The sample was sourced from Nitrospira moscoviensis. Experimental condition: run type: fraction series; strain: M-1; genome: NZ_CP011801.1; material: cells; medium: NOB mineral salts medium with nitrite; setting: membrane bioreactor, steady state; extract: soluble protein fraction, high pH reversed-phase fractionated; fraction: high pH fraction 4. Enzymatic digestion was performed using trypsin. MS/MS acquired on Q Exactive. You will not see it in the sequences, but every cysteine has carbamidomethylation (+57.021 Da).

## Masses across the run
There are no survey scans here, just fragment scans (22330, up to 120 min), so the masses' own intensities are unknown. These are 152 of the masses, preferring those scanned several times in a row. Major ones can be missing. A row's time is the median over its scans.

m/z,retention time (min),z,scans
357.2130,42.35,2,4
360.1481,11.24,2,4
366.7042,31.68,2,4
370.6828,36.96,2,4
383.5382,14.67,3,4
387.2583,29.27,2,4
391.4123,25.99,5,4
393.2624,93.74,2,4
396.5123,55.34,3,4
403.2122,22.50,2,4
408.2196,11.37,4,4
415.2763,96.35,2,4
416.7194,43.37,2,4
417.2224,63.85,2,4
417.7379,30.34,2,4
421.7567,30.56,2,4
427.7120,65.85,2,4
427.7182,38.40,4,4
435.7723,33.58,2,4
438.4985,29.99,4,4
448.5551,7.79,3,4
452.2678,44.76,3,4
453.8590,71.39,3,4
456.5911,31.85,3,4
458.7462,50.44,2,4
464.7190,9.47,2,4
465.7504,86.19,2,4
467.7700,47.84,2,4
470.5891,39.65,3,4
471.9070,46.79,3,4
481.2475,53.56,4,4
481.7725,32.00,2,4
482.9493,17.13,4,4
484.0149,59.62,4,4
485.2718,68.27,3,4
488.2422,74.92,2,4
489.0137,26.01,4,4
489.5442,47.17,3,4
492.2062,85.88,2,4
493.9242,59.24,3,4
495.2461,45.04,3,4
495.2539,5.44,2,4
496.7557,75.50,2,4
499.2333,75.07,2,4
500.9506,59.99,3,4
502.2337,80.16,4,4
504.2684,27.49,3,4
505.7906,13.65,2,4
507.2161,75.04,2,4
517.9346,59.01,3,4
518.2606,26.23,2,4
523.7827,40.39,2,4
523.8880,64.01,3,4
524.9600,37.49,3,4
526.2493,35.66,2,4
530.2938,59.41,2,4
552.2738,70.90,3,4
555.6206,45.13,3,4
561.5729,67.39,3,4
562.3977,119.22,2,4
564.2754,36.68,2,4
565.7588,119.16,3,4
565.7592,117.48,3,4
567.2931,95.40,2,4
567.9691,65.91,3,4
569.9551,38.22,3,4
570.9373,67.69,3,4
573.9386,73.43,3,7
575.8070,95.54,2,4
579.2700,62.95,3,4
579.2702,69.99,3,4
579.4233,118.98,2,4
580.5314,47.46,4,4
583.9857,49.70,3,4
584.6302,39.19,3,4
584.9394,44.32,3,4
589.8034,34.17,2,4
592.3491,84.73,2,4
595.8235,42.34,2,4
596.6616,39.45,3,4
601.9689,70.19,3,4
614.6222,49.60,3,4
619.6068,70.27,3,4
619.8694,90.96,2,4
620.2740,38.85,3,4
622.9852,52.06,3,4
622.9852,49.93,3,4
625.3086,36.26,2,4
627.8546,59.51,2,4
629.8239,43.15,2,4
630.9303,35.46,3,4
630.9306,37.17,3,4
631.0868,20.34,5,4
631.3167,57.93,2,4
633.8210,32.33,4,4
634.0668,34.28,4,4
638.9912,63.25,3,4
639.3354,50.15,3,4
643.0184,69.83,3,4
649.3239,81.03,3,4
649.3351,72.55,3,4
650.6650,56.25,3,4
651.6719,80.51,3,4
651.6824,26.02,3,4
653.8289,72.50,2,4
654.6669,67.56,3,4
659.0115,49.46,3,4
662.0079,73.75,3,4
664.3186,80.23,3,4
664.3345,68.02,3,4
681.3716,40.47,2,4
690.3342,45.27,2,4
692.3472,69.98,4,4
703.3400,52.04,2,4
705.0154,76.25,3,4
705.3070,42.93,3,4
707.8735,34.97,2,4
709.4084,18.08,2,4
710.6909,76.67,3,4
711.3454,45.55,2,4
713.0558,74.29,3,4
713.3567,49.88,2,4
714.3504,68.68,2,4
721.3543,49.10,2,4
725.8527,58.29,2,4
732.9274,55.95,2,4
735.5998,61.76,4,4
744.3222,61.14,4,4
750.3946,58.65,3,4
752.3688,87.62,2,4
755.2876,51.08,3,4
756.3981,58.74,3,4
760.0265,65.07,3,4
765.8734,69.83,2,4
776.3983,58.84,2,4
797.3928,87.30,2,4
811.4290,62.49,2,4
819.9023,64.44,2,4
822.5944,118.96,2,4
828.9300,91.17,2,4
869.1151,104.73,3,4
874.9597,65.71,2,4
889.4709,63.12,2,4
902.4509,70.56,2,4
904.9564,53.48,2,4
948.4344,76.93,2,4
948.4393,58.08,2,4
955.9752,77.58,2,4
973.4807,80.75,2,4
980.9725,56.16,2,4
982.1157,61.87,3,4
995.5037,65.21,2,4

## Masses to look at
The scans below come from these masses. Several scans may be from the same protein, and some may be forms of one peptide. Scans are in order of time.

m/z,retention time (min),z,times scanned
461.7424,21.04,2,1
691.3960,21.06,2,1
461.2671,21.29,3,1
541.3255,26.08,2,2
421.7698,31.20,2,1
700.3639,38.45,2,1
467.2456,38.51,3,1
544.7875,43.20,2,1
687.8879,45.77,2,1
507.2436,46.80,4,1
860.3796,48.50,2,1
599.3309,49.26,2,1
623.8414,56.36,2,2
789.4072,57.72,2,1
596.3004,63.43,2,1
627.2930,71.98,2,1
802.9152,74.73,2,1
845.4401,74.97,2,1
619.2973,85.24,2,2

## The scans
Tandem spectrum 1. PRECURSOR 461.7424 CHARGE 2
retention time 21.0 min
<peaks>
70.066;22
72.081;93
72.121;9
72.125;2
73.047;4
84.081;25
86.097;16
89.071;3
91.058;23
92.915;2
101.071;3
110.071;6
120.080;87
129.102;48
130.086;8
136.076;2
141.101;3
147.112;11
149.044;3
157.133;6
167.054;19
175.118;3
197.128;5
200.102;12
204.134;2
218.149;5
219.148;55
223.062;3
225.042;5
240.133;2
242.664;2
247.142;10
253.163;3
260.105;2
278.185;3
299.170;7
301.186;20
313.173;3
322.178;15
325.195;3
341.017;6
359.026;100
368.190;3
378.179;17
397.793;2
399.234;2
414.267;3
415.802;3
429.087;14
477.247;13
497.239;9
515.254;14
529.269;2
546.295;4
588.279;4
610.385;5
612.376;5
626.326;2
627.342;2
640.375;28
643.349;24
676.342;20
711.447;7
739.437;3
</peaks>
Marked peaks: 147.112 [y1 +K], 218.149 [y2 +A], 378.179 [y3 +C], 477.247 [y4 +V], 676.342 [y6 +AQ], 247.142 [b2 +FV], 129.102 [y1-H2O], 130.086 [y1-NH3], 588.279 [y5-NH3], 219.148 [a2], 299.170 [internal-VAQ], 72.081 [V immonium], 84.081 [K-NH3 immonium], 101.071 [Q immonium], 120.080 [F immonium]
Assignment: FVAQVCAK (confidence 0.99)
Protein: Putative Glycosyl hydrolase, family 13 (NITMOv2_1021, A0A0K2G926)
Apparently also in the isolation window: LRELAGVPARGDK (3+, m/z 461.27): 399.234 [b3], 546.295 [y5], 640.375 [b6], 643.349 [y6]

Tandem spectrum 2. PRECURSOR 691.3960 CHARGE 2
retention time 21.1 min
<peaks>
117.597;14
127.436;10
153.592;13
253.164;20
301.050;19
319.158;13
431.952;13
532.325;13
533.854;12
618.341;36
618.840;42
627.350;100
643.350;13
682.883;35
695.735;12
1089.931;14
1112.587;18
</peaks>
Marked peaks: 319.158 [y3 +GDK], 643.350 [y6 +PAR], 1112.587 [y11], 532.325 [b10++], 618.341 [b12++ +GD], 253.164 [b2-NH3], 682.883 [parent-NH3++], 618.840 [b12++ isotope]
Assignment: LRELAGVPARGDK (confidence 0.90)
Protein: Protein RecA (recA, A0A0K2GE94)

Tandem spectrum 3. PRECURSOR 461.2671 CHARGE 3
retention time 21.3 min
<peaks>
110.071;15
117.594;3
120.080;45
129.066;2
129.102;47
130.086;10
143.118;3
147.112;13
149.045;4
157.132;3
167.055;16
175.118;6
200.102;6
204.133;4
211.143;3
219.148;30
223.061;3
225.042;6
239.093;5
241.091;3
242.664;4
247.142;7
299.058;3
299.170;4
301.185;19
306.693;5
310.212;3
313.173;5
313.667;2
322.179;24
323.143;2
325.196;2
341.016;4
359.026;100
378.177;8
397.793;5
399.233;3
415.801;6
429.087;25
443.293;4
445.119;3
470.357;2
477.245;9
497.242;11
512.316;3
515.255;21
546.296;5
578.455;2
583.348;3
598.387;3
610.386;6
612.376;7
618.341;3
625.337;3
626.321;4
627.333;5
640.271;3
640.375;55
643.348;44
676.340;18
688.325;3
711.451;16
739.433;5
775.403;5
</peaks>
Marked peaks: 147.112 [y1 +K], 546.296 [y5], 643.348 [y6 +P], 322.179 [y6++], 399.233 [b3 +LRE], 512.316 [b4 +L], 583.348 [b5 +A], 640.375 [b6 +G], 618.341 [b12++], 129.102 [y1-H2O], 130.086 [y1-NH3], 625.337 [y6-H2O], 626.321 [y6-NH3], 313.173 [y6-H2O++], 313.667 [y6-NH3++], 612.376 [a6], 325.196 [internal-PAR], 497.242 [internal-PARGD]
Assignment: LRELAGVPARGDK (confidence 0.99)
Protein: Protein RecA (recA, A0A0K2GE94)
Apparently also in the isolation window: FVAQVCAK (2+, m/z 461.74): 247.142 [b2], 378.177 [y3], 477.245 [y4], 676.340 [y6], 775.403 [y7]

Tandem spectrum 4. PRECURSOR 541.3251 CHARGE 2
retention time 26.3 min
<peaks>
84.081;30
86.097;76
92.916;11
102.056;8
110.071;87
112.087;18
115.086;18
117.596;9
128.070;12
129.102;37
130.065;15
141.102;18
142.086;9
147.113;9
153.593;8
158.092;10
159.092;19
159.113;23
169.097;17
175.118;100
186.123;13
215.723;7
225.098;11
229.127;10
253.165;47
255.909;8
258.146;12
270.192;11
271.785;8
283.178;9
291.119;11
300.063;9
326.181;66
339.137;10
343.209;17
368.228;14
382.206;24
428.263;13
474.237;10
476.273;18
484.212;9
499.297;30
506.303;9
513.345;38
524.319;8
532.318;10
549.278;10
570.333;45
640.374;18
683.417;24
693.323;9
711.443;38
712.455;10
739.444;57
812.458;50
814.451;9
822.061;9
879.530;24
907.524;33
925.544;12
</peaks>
Marked peaks: 175.118 [y1 +R], 343.209 [y3 +PA], 499.297 [y5 +GV], 570.333 [y6 +A], 683.417 [y7 +L], 812.458 [y8 +E], 270.192 [b2 +LR], 640.374 [b6], 739.444 [b7 +V], 907.524 [b9 +PA], 158.092 [y1-NH3], 229.127 [y2-NH3], 326.181 [y3-NH3], 476.273 [y9-NH3++], 253.165 [b2-NH3], 382.206 [b3-NH3], 283.178 [b5-H2O++], 532.318 [parent-H2O++], 141.102 [internal-PA-CO], 169.097 [internal-PA], 86.097 [L/I immonium], 102.056 [E immonium], 112.087 [R-NH3 immonium]
Assignment: LRELAGVPAR (confidence 0.99)
Protein: Protein RecA (recA, A0A0K2GE94)

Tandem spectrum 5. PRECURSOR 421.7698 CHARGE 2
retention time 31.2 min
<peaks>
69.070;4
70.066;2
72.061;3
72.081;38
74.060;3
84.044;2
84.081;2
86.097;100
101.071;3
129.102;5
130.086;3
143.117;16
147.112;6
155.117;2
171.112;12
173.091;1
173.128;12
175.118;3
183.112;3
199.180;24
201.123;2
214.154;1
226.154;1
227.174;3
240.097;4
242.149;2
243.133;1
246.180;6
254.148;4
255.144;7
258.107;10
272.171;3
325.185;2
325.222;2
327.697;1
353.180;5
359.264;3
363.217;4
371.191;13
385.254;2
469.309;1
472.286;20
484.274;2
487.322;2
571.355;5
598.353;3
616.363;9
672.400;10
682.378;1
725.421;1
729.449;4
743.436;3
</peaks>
Marked peaks: 147.112 [y1 +K], 246.180 [y2 +V], 359.264 [y3 +I], 487.322 [y4 +Q], 616.363 [y5 +E], 729.449 [y6 +I], 227.174 [b2 +II], 484.274 [b4 +EQ], 129.102 [y1-H2O], 130.086 [y1-NH3], 469.309 [y4-H2O], 598.353 [y5-H2O], 199.180 [a2], 214.154 [internal-QI-CO], 240.097 [internal-EQ-H2O], 242.149 [internal-QI], 243.133 [internal-IE], 258.107 [internal-EQ], 353.180 [internal-IEQ-H2O], 371.191 [internal-IEQ], 72.081 [V immonium], 84.044 [E-H2O immonium], 84.081 [K-NH3 immonium], 86.097 [L/I immonium], 101.071 [Q immonium]
Assignment: IIEQIVK (confidence 0.99)
Protein: Acetolactate synthase small subunit (ilvH, A0A0K2G8V2)
Apparently also in the isolation window: VATVSLPR (2+, m/z 421.76): 171.112 [b2], 175.118 [y1], 272.171 [y2], 385.254 [y3], 472.286 [y4], 571.355 [y5], 672.400 [y6], 743.436 [y7]

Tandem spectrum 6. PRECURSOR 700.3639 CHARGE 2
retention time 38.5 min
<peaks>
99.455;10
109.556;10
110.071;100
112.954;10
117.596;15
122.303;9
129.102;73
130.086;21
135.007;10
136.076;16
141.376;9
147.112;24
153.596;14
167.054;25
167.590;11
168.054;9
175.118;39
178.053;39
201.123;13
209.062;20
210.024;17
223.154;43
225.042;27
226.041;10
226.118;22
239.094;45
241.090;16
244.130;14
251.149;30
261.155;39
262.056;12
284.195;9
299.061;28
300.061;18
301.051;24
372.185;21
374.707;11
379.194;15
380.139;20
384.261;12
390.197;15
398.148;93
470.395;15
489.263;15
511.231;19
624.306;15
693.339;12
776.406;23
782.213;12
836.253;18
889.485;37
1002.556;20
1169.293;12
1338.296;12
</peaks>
Marked peaks: 147.112 [y1 +K], 261.155 [y2 +N], 390.197 [y3 +E], 489.263 [y4 +V], 776.406 [y7 +SVT], 889.485 [y8 +I], 398.148 [b3 +MEH], 511.231 [b4 +I], 624.306 [b5 +I], 129.102 [y1-H2O], 130.086 [y1-NH3], 244.130 [y2-NH3], 372.185 [y3-H2O], 380.139 [b3-H2O], 693.339 [b6-H2O], 110.071 [H immonium]
Assignment: MEHIISVTVENK (confidence 0.99)
Protein: Acetolactate synthase small subunit (ilvH, A0A0K2G8V2)

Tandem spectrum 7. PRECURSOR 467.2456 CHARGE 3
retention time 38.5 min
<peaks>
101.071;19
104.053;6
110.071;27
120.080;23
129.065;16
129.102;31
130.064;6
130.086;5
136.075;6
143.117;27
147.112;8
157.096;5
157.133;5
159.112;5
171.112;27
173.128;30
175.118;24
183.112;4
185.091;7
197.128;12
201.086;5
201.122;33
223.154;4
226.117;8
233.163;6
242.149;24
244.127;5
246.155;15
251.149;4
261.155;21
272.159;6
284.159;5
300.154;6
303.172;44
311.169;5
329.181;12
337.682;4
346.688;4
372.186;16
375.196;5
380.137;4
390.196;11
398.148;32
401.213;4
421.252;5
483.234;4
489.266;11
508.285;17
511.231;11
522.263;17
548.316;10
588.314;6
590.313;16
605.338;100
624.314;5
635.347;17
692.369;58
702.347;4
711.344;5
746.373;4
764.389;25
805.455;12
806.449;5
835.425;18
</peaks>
Same neutral mass as scan 6, at another charge and at about the same time. The peaks in common include scan 6's b3, b4, b5, y1, y2, y3 and y4.
Marked peaks: 147.112 [y1 +K], 261.155 [y2 +N], 390.196 [y3 +E], 489.266 [y4 +V], 590.313 [y5 +T], 398.148 [b3 +MEH], 511.231 [b4 +I], 624.314 [b5 +I], 711.344 [b6 +S], 129.102 [y1-H2O], 130.086 [y1-NH3], 244.127 [y2-NH3], 372.186 [y3-H2O], 380.137 [b3-H2O], 483.234 [a4], 104.053 [M immonium], 110.071 [H immonium]
Assignment: MEHIISVTVENK (confidence 0.99)
Protein: Acetolactate synthase small subunit (ilvH, A0A0K2G8V2)
Apparently also in the isolation window: VAELFEAR (2+, m/z 467.75): 171.112 [b2], 175.118 [y1], 246.155 [y2], 300.154 [b3], 375.196 [y3], 522.263 [y4], 635.347 [y5], 764.389 [y6], 835.425 [y7]

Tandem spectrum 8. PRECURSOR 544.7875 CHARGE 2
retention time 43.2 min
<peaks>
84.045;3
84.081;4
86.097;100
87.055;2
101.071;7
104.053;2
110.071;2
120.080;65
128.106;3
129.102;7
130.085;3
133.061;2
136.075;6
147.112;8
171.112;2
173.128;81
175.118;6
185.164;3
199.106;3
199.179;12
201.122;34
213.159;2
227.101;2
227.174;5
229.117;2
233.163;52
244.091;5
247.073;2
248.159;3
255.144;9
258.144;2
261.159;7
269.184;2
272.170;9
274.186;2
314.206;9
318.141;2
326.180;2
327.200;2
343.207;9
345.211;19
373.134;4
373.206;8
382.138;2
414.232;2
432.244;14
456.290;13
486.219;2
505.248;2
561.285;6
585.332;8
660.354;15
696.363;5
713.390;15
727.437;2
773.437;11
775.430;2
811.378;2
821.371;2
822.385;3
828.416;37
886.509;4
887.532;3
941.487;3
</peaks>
Marked peaks: 175.118 [y1 +R], 272.170 [y2 +P], 343.207 [y3 +A], 456.290 [y4 +L], 585.332 [y5 +E], 713.390 [y6 +Q], 828.416 [y7 +D], 261.159 [b2 +FI], 255.144 [y2-NH3], 326.180 [y3-NH3], 696.363 [y6-NH3], 233.163 [a2], 229.117 [internal-ID], 244.091 [internal-DQ], 373.134 [internal-DQE], 486.219 [internal-IDQE], 84.045 [E-H2O immonium], 86.097 [L/I immonium], 101.071 [Q immonium], 120.080 [F immonium]
Assignment: FIDQELAPR (confidence 0.99)
Protein: Putative Glycosyl hydrolase, family 13 (NITMOv2_1021, A0A0K2G926)
Apparently also in the isolation window: SLIIVESPTK (2+, m/z 543.82): 147.112 [y1], 201.122 [b2], 248.159 [y2], 314.206 [b3], 345.211 [y3], 432.244 [y4], 561.285 [y5], 660.354 [y6], 773.437 [y7]

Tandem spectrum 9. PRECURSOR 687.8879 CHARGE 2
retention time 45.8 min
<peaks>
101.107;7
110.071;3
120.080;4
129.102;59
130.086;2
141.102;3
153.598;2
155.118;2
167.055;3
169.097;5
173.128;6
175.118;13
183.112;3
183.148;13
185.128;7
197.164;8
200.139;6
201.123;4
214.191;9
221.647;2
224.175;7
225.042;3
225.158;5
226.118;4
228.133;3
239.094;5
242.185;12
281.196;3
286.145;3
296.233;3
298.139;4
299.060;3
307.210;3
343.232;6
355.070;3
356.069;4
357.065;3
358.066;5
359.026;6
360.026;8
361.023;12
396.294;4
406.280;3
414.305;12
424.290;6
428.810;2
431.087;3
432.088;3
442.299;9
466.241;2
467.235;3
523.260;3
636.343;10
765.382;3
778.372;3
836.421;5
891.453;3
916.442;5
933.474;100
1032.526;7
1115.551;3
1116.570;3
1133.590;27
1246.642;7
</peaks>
Marked peaks: 175.118 [y1 +R], 466.241 [y4 +YGA], 523.260 [y5 +G], 636.343 [y6 +L], 765.382 [y7 +E], 836.421 [y8 +A], 933.474 [y9 +P], 1133.590 [y11 +TV], 242.185 [b2 +KL], 343.232 [b3 +T], 442.299 [b4 +V], 916.442 [y9-NH3], 1116.570 [y11-NH3], 224.175 [b2-H2O], 225.158 [b2-NH3], 424.290 [b4-H2O], 101.107 [a1], 214.191 [a2], 414.305 [a4], 141.102 [internal-PA-CO], 169.097 [internal-PA], 173.128 [internal-TV-CO], 183.112 [internal-TV-H2O], 201.123 [internal-TV], 298.139 [internal-PAE]
Assignment: KLTVPAELGYGAR (confidence 0.99)
Protein: Peptidyl-prolyl cis-trans isomerase (fbp, A0A0K2G7T4)

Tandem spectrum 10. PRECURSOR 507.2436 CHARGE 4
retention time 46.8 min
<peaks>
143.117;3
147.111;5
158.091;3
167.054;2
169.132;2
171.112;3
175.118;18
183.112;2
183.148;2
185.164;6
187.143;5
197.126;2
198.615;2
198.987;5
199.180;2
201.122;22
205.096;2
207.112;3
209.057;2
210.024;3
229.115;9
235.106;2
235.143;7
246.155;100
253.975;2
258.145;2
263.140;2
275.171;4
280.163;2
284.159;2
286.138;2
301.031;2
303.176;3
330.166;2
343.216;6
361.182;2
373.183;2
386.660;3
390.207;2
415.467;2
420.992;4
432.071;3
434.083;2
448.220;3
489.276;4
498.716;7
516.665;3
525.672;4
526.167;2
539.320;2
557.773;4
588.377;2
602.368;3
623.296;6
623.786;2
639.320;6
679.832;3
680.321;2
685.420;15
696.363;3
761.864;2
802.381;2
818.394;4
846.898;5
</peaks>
Marked peaks: 175.118 [y1 +R], 557.773 [y9++], 623.296 [y10++ +M], 679.832 [y11++ +L], 818.394 [y14++ +GGY], 846.898 [y15++ +G], 263.140 [b2 +VY], 448.220 [b5 +AGG], 158.091 [y1-NH3], 373.183 [b4-H2O], 235.143 [a2]
Assignment: VYAGGGYLMHREPASFDR (confidence 0.90)
Protein: DUF1207 domain-containing protein (NITMOv2_3970, A0A0K2GHL1)
Apparently also in the isolation window: RNGPVDYIIVTNR (3+, m/z 506.28): 390.207 [y3], 489.276 [y4], 639.320 [b6], 802.381 [b7]

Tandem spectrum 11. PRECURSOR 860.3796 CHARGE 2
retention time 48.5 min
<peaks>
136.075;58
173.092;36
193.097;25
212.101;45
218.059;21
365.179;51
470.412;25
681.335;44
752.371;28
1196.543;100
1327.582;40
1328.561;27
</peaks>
Marked peaks: 681.335 [y6], 752.371 [y7 +A], 1196.543 [y12], 1327.582 [y13 +M], 173.092 [b2 +AT], 212.101 [b3-H2O], 218.059 [internal-GC], 136.075 [Y immonium]
Assignment: ATGYMGGGCLAGTNYAR (confidence 0.90)
Protein: Putative Radical SAM superfamily protein, Coenzyme PQQ synthesis protein E (NITMOv2_0497, A0A0K2G7K8)

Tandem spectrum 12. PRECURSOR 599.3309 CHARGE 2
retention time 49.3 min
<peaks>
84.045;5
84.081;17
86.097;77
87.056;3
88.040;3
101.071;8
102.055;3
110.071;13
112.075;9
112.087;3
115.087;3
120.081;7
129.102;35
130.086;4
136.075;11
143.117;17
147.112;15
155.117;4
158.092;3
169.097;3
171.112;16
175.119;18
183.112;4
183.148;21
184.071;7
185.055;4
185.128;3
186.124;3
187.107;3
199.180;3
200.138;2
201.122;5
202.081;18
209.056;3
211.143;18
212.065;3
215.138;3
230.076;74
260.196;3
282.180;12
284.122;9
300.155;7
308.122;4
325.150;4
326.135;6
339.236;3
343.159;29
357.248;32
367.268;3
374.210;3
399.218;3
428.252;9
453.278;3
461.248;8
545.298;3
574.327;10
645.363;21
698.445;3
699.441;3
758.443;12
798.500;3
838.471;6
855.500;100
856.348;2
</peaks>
Marked peaks: 175.119 [y1 +R], 374.210 [y3 +QA], 461.248 [y4 +S], 574.327 [y5 +L], 645.363 [y6 +A], 758.443 [y7 +L], 855.500 [y8 +P], 428.252 [y8++], 230.076 [b2 +ND], 343.159 [b3 +I], 158.092 [y1-NH3], 838.471 [y8-NH3], 212.065 [b2-H2O], 325.150 [b3-H2O], 326.135 [b3-NH3], 87.056 [a1], 202.081 [a2], 183.112 [internal-LS-H2O], 183.148 [internal-IP-CO], 185.128 [internal-LA], 201.122 [internal-LS], 211.143 [internal-IP], 282.180 [internal-PLA], 84.045 [Q-NH3 immonium], 86.097 [L/I immonium], 88.040 [D immonium], 101.071 [Q immonium], 112.087 [R-NH3 immonium]
Assignment: NDIPLALSQAR (confidence 0.99)
Protein: Sirohydrochlorin cobaltochelatase (cbiX, A0A0K2GAX3)

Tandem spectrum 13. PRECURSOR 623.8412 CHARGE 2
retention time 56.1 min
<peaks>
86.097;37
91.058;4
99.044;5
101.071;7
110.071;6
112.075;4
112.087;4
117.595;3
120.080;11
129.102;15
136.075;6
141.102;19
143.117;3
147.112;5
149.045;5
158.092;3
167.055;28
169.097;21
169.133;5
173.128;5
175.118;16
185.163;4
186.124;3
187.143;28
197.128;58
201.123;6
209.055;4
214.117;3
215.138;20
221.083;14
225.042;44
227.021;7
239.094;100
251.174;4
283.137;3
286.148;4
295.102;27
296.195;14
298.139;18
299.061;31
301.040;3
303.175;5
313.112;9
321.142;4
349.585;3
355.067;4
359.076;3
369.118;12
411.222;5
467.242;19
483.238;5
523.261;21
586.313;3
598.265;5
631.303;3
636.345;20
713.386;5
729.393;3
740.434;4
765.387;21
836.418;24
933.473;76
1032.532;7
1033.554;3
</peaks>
Relative to scan 9, this peptide measures about 128.09 Da lighter. Shared peaks include scan 9's y1, y5, y6, y7, y8 and y9. Moved by the same mass: that scan's b3 to 215.138 (b2 here).
Marked peaks: 175.118 [y1 +R], 303.175 [y3 +GA], 523.261 [y5 +GY], 636.345 [y6 +L], 765.387 [y7 +E], 836.418 [y8 +A], 933.473 [y9 +P], 467.242 [y9++], 215.138 [b2 +LT], 158.092 [y1-NH3], 286.148 [y3-NH3], 197.128 [b2-H2O], 296.195 [b3-H2O], 187.143 [a2], 141.102 [internal-PA-CO], 169.097 [internal-PA], 173.128 [internal-TV-CO], 201.123 [internal-TV], 298.139 [internal-PAE], 411.222 [internal-PAEL], 631.303 [internal-PAELGY], 86.097 [L/I immonium], 112.087 [R-NH3 immonium], 136.075 [Y immonium]
Assignment: LTVPAELGYGAR (confidence 0.99)
Protein: Peptidyl-prolyl cis-trans isomerase (fbp, A0A0K2G7T4)

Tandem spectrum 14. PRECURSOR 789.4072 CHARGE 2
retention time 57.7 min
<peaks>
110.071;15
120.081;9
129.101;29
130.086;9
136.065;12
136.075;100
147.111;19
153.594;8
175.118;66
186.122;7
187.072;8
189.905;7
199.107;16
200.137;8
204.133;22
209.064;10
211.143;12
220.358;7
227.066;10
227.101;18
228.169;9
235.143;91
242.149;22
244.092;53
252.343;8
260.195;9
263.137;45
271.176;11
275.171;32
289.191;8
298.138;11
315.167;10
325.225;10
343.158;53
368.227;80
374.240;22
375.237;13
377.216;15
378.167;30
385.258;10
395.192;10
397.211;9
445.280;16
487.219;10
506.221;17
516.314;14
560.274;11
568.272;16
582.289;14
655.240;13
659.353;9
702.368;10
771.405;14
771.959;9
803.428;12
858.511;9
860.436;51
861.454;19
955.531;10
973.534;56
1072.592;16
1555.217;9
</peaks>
Marked peaks: 147.111 [y1 +K], 204.133 [y2 +G], 275.171 [y3 +A], 374.240 [y4 +V], 445.280 [y5 +A], 516.314 [y6 +A], 702.368 [y8 +GE], 803.428 [y9 +T], 860.436 [y10 +G], 973.534 [y11 +I], 1072.592 [y12 +V], 263.137 [b2 +YV], 378.167 [b3 +D], 506.221 [b4 +Q], 129.101 [y1-H2O], 130.086 [y1-NH3], 186.122 [y2-H2O], 955.531 [y11-H2O], 235.143 [a2], 187.072 [internal-GE], 242.149 [internal-AAV], 244.092 [internal-DQ], 343.158 [internal-VDQ], 136.075 [Y immonium]
Assignment: YVDQVIGTGEAAVAGK (confidence 0.99)
Protein: Peptidyl-prolyl cis-trans isomerase (fbp, A0A0K2G7T4)

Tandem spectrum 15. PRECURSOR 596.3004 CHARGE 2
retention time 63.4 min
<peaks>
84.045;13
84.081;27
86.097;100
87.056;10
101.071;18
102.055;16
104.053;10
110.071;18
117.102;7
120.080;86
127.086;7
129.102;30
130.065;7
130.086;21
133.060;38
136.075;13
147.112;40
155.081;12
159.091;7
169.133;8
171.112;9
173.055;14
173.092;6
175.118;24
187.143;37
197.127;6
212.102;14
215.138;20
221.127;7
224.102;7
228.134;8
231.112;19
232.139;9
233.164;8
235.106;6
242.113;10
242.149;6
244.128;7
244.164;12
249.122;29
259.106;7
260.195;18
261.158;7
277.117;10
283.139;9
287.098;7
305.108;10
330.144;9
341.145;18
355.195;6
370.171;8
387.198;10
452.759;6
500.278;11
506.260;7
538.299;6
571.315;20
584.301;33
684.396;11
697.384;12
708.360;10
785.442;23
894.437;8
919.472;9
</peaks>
Marked peaks: 147.112 [y1 +K], 244.164 [y2 +P], 584.301 [y5 +PNE], 697.384 [y6 +L], 277.117 [b2 +EF], 129.102 [y1-H2O], 130.086 [y1-NH3], 355.195 [y3-H2O], 259.106 [b2-H2O], 330.144 [b3-H2O], 102.055 [a1], 249.122 [a2], 341.145 [internal-PNE], 84.045 [E-H2O immonium], 84.081 [K-NH3 immonium], 86.097 [L/I immonium], 87.056 [N immonium], 120.080 [F immonium]
Assignment: EFAFLPNEPK (confidence 0.90)
Protein: Porin (NITMOv2_4596, A0A0K2GJ45)

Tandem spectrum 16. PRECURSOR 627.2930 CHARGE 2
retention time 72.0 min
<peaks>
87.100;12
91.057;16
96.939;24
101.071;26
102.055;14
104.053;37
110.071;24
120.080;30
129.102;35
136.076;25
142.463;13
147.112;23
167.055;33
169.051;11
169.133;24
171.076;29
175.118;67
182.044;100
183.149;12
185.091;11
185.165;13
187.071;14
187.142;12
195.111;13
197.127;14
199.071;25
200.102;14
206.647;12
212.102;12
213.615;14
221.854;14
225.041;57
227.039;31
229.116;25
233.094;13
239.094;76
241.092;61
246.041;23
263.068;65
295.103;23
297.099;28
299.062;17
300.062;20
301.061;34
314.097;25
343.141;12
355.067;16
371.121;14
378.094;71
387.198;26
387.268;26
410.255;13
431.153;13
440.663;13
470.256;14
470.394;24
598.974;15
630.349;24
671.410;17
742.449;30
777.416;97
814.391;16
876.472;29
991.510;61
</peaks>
Marked peaks: 175.118 [y1 +R], 387.268 [y3 +LV], 630.349 [y5 +QD], 777.416 [y6 +F], 991.510 [y8 +DV], 263.068 [b2 +DM(ox)], 378.094 [b3 +D], 199.071 [b2-CH4SO], 314.097 [b3-CH4SO], 101.071 [Q immonium], 104.053 [M immonium], 120.080 [F immonium]
Assignment: DM(ox)DVFQDLVR (confidence 0.99)
Protein: Uncharacterized protein (NITMOv2_0582, A0A0K2G7T6)

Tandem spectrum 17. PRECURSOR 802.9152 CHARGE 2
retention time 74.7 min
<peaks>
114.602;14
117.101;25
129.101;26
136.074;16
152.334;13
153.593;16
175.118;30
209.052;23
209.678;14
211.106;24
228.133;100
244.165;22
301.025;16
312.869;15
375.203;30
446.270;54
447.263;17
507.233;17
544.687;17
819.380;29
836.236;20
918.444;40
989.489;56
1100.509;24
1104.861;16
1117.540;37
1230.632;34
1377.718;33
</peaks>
Marked peaks: 175.118 [y1 +R], 446.270 [y4 +GTL], 819.380 [y7 +EED], 918.444 [y8 +V], 989.489 [y9 +A], 1117.540 [y10 +Q], 1230.632 [y11 +L], 1377.718 [y12 +F], 228.133 [b2 +VQ], 375.203 [b3 +F], 1100.509 [y10-NH3], 211.106 [b2-NH3]
Assignment: VQFLQAVEEDGTLR (confidence 0.99)
Protein: Putative Glycosyl hydrolase, family 13 (NITMOv2_1021, A0A0K2G926)

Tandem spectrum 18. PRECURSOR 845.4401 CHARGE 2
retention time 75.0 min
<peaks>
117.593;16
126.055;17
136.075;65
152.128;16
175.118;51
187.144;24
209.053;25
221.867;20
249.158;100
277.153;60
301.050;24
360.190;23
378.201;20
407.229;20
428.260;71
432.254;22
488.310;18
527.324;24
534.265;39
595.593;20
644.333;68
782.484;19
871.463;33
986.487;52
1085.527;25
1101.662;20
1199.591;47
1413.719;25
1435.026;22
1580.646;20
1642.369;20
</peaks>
Marked peaks: 175.118 [y1 +R], 432.254 [y4 +AVS], 644.333 [y6 +PD], 871.463 [y8 +NL], 986.487 [y9 +D], 1199.591 [y11 +NV], 1413.719 [y13 +TL], 277.153 [b2 +IY], 378.201 [b3 +T], 360.190 [b3-H2O], 249.158 [a2], 136.075 [Y immonium]
Assignment: IYTLNVDNLPDAVSR (confidence 0.99)
Protein: Novel STAND NTPase 5 domain-containing protein (NITMOv2_0746, A0A0K2G995)

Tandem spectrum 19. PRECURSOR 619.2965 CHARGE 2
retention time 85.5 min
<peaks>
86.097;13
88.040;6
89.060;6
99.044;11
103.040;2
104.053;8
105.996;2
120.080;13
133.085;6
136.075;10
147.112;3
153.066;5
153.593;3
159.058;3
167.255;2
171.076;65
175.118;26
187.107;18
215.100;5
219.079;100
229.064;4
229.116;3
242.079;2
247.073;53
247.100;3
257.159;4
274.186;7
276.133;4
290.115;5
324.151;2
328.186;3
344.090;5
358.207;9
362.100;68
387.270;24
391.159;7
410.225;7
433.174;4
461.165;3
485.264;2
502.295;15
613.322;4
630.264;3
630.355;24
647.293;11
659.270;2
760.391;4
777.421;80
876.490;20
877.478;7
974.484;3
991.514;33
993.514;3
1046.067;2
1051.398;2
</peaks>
Compared with scan 16, the neutral mass is about 15.99 Da lighter. Shared peaks include scan 16's y1, y3, y5, y6 and y8. Shifted by that mass: scan 16's b2 to 247.073, b3 to 362.100.
Marked peaks: 175.118 [y1 +R], 274.186 [y2 +V], 387.270 [y3 +L], 502.295 [y4 +D], 630.355 [y5 +Q], 777.421 [y6 +F], 876.490 [y7 +V], 991.514 [y8 +D], 247.073 [b2 +DM], 362.100 [b3 +D], 461.165 [b4 +V], 257.159 [y2-NH3], 485.264 [y4-NH3], 613.322 [y5-NH3], 760.391 [y6-NH3], 974.484 [y8-NH3], 229.064 [b2-H2O], 344.090 [b3-H2O], 88.040 [a1], 219.079 [a2], 433.174 [a4], 187.107 [internal-DV-CO], 215.100 [internal-DV], 229.116 [internal-DL], 276.133 [internal-FQ], 328.186 [internal-DLV], 391.159 [internal-FQD], 86.097 [L/I immonium], 104.053 [M immonium], 120.080 [F immonium]
Assignment: DMDVFQDLVR (confidence 0.99)
Protein: Uncharacterized protein (NITMOv2_0582, A0A0K2G7T6)

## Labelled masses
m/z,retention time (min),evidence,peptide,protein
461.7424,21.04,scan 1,FVAQVCAK,"Putative Glycosyl hydrolase, family 13 (A0A0K2G926)"
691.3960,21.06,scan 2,LRELAGVPARGDK,recA
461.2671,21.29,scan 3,LRELAGVPARGDK,recA
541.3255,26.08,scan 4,LRELAGVPAR,recA
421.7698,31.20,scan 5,IIEQIVK,ilvH
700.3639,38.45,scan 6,MEHIISVTVENK,ilvH
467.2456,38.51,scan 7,MEHIISVTVENK,ilvH
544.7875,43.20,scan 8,FIDQELAPR,"Putative Glycosyl hydrolase, family 13 (A0A0K2G926)"
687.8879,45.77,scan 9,KLTVPAELGYGAR,fbp
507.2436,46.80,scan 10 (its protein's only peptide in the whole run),VYAGGGYLMHREPASFDR,DUF1207 domain-containing protein (A0A0K2GHL1) (rests on one peptide)
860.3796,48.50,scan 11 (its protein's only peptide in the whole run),ATGYMGGGCLAGTNYAR,"Putative Radical SAM superfamily protein, Coenzyme PQQ synthesis protein E (A0A0K2G7K8) (rests on one peptide)"
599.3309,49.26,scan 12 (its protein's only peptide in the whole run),NDIPLALSQAR,cbiX (rests on one peptide)
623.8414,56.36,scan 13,LTVPAELGYGAR,fbp
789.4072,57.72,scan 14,YVDQVIGTGEAAVAGK,fbp
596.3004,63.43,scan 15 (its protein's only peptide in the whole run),EFAFLPNEPK,Porin (A0A0K2GJ45) (rests on one peptide)
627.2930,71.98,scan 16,DM(ox)DVFQDLVR,Uncharacterized protein (A0A0K2G7T6)
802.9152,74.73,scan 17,VQFLQAVEEDGTLR,"Putative Glycosyl hydrolase, family 13 (A0A0K2G926)"
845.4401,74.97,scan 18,IYTLNVDNLPDAVSR,Novel STAND NTPase 5 domain-containing protein (A0A0K2G995)
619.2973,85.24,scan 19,DMDVFQDLVR,Uncharacterized protein (A0A0K2G7T6)

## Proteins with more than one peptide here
- Scans 1, 8 and 17: 3 peptides of Putative Glycosyl hydrolase, family 13 (NITMOv2_1021, A0A0K2G926). These scans cover residues 11-19, 22-35 and 60-67 of its 226 residues.
- Scans 2, 3 and 4: 2 peptides of Protein RecA (recA, A0A0K2GE94). These scans cover residues 325-337 of its 357 residues.
- Scans 5, 6 and 7: 2 peptides of Acetolactate synthase small subunit (ilvH, A0A0K2G8V2). These scans cover residues 1-12 and 56-62 of its 172 residues.
- Scans 9, 13 and 14: 3 peptides of Peptidyl-prolyl cis-trans isomerase (fbp, A0A0K2G7T4). These scans cover residues 44-59 and 112-124 of its 146 residues.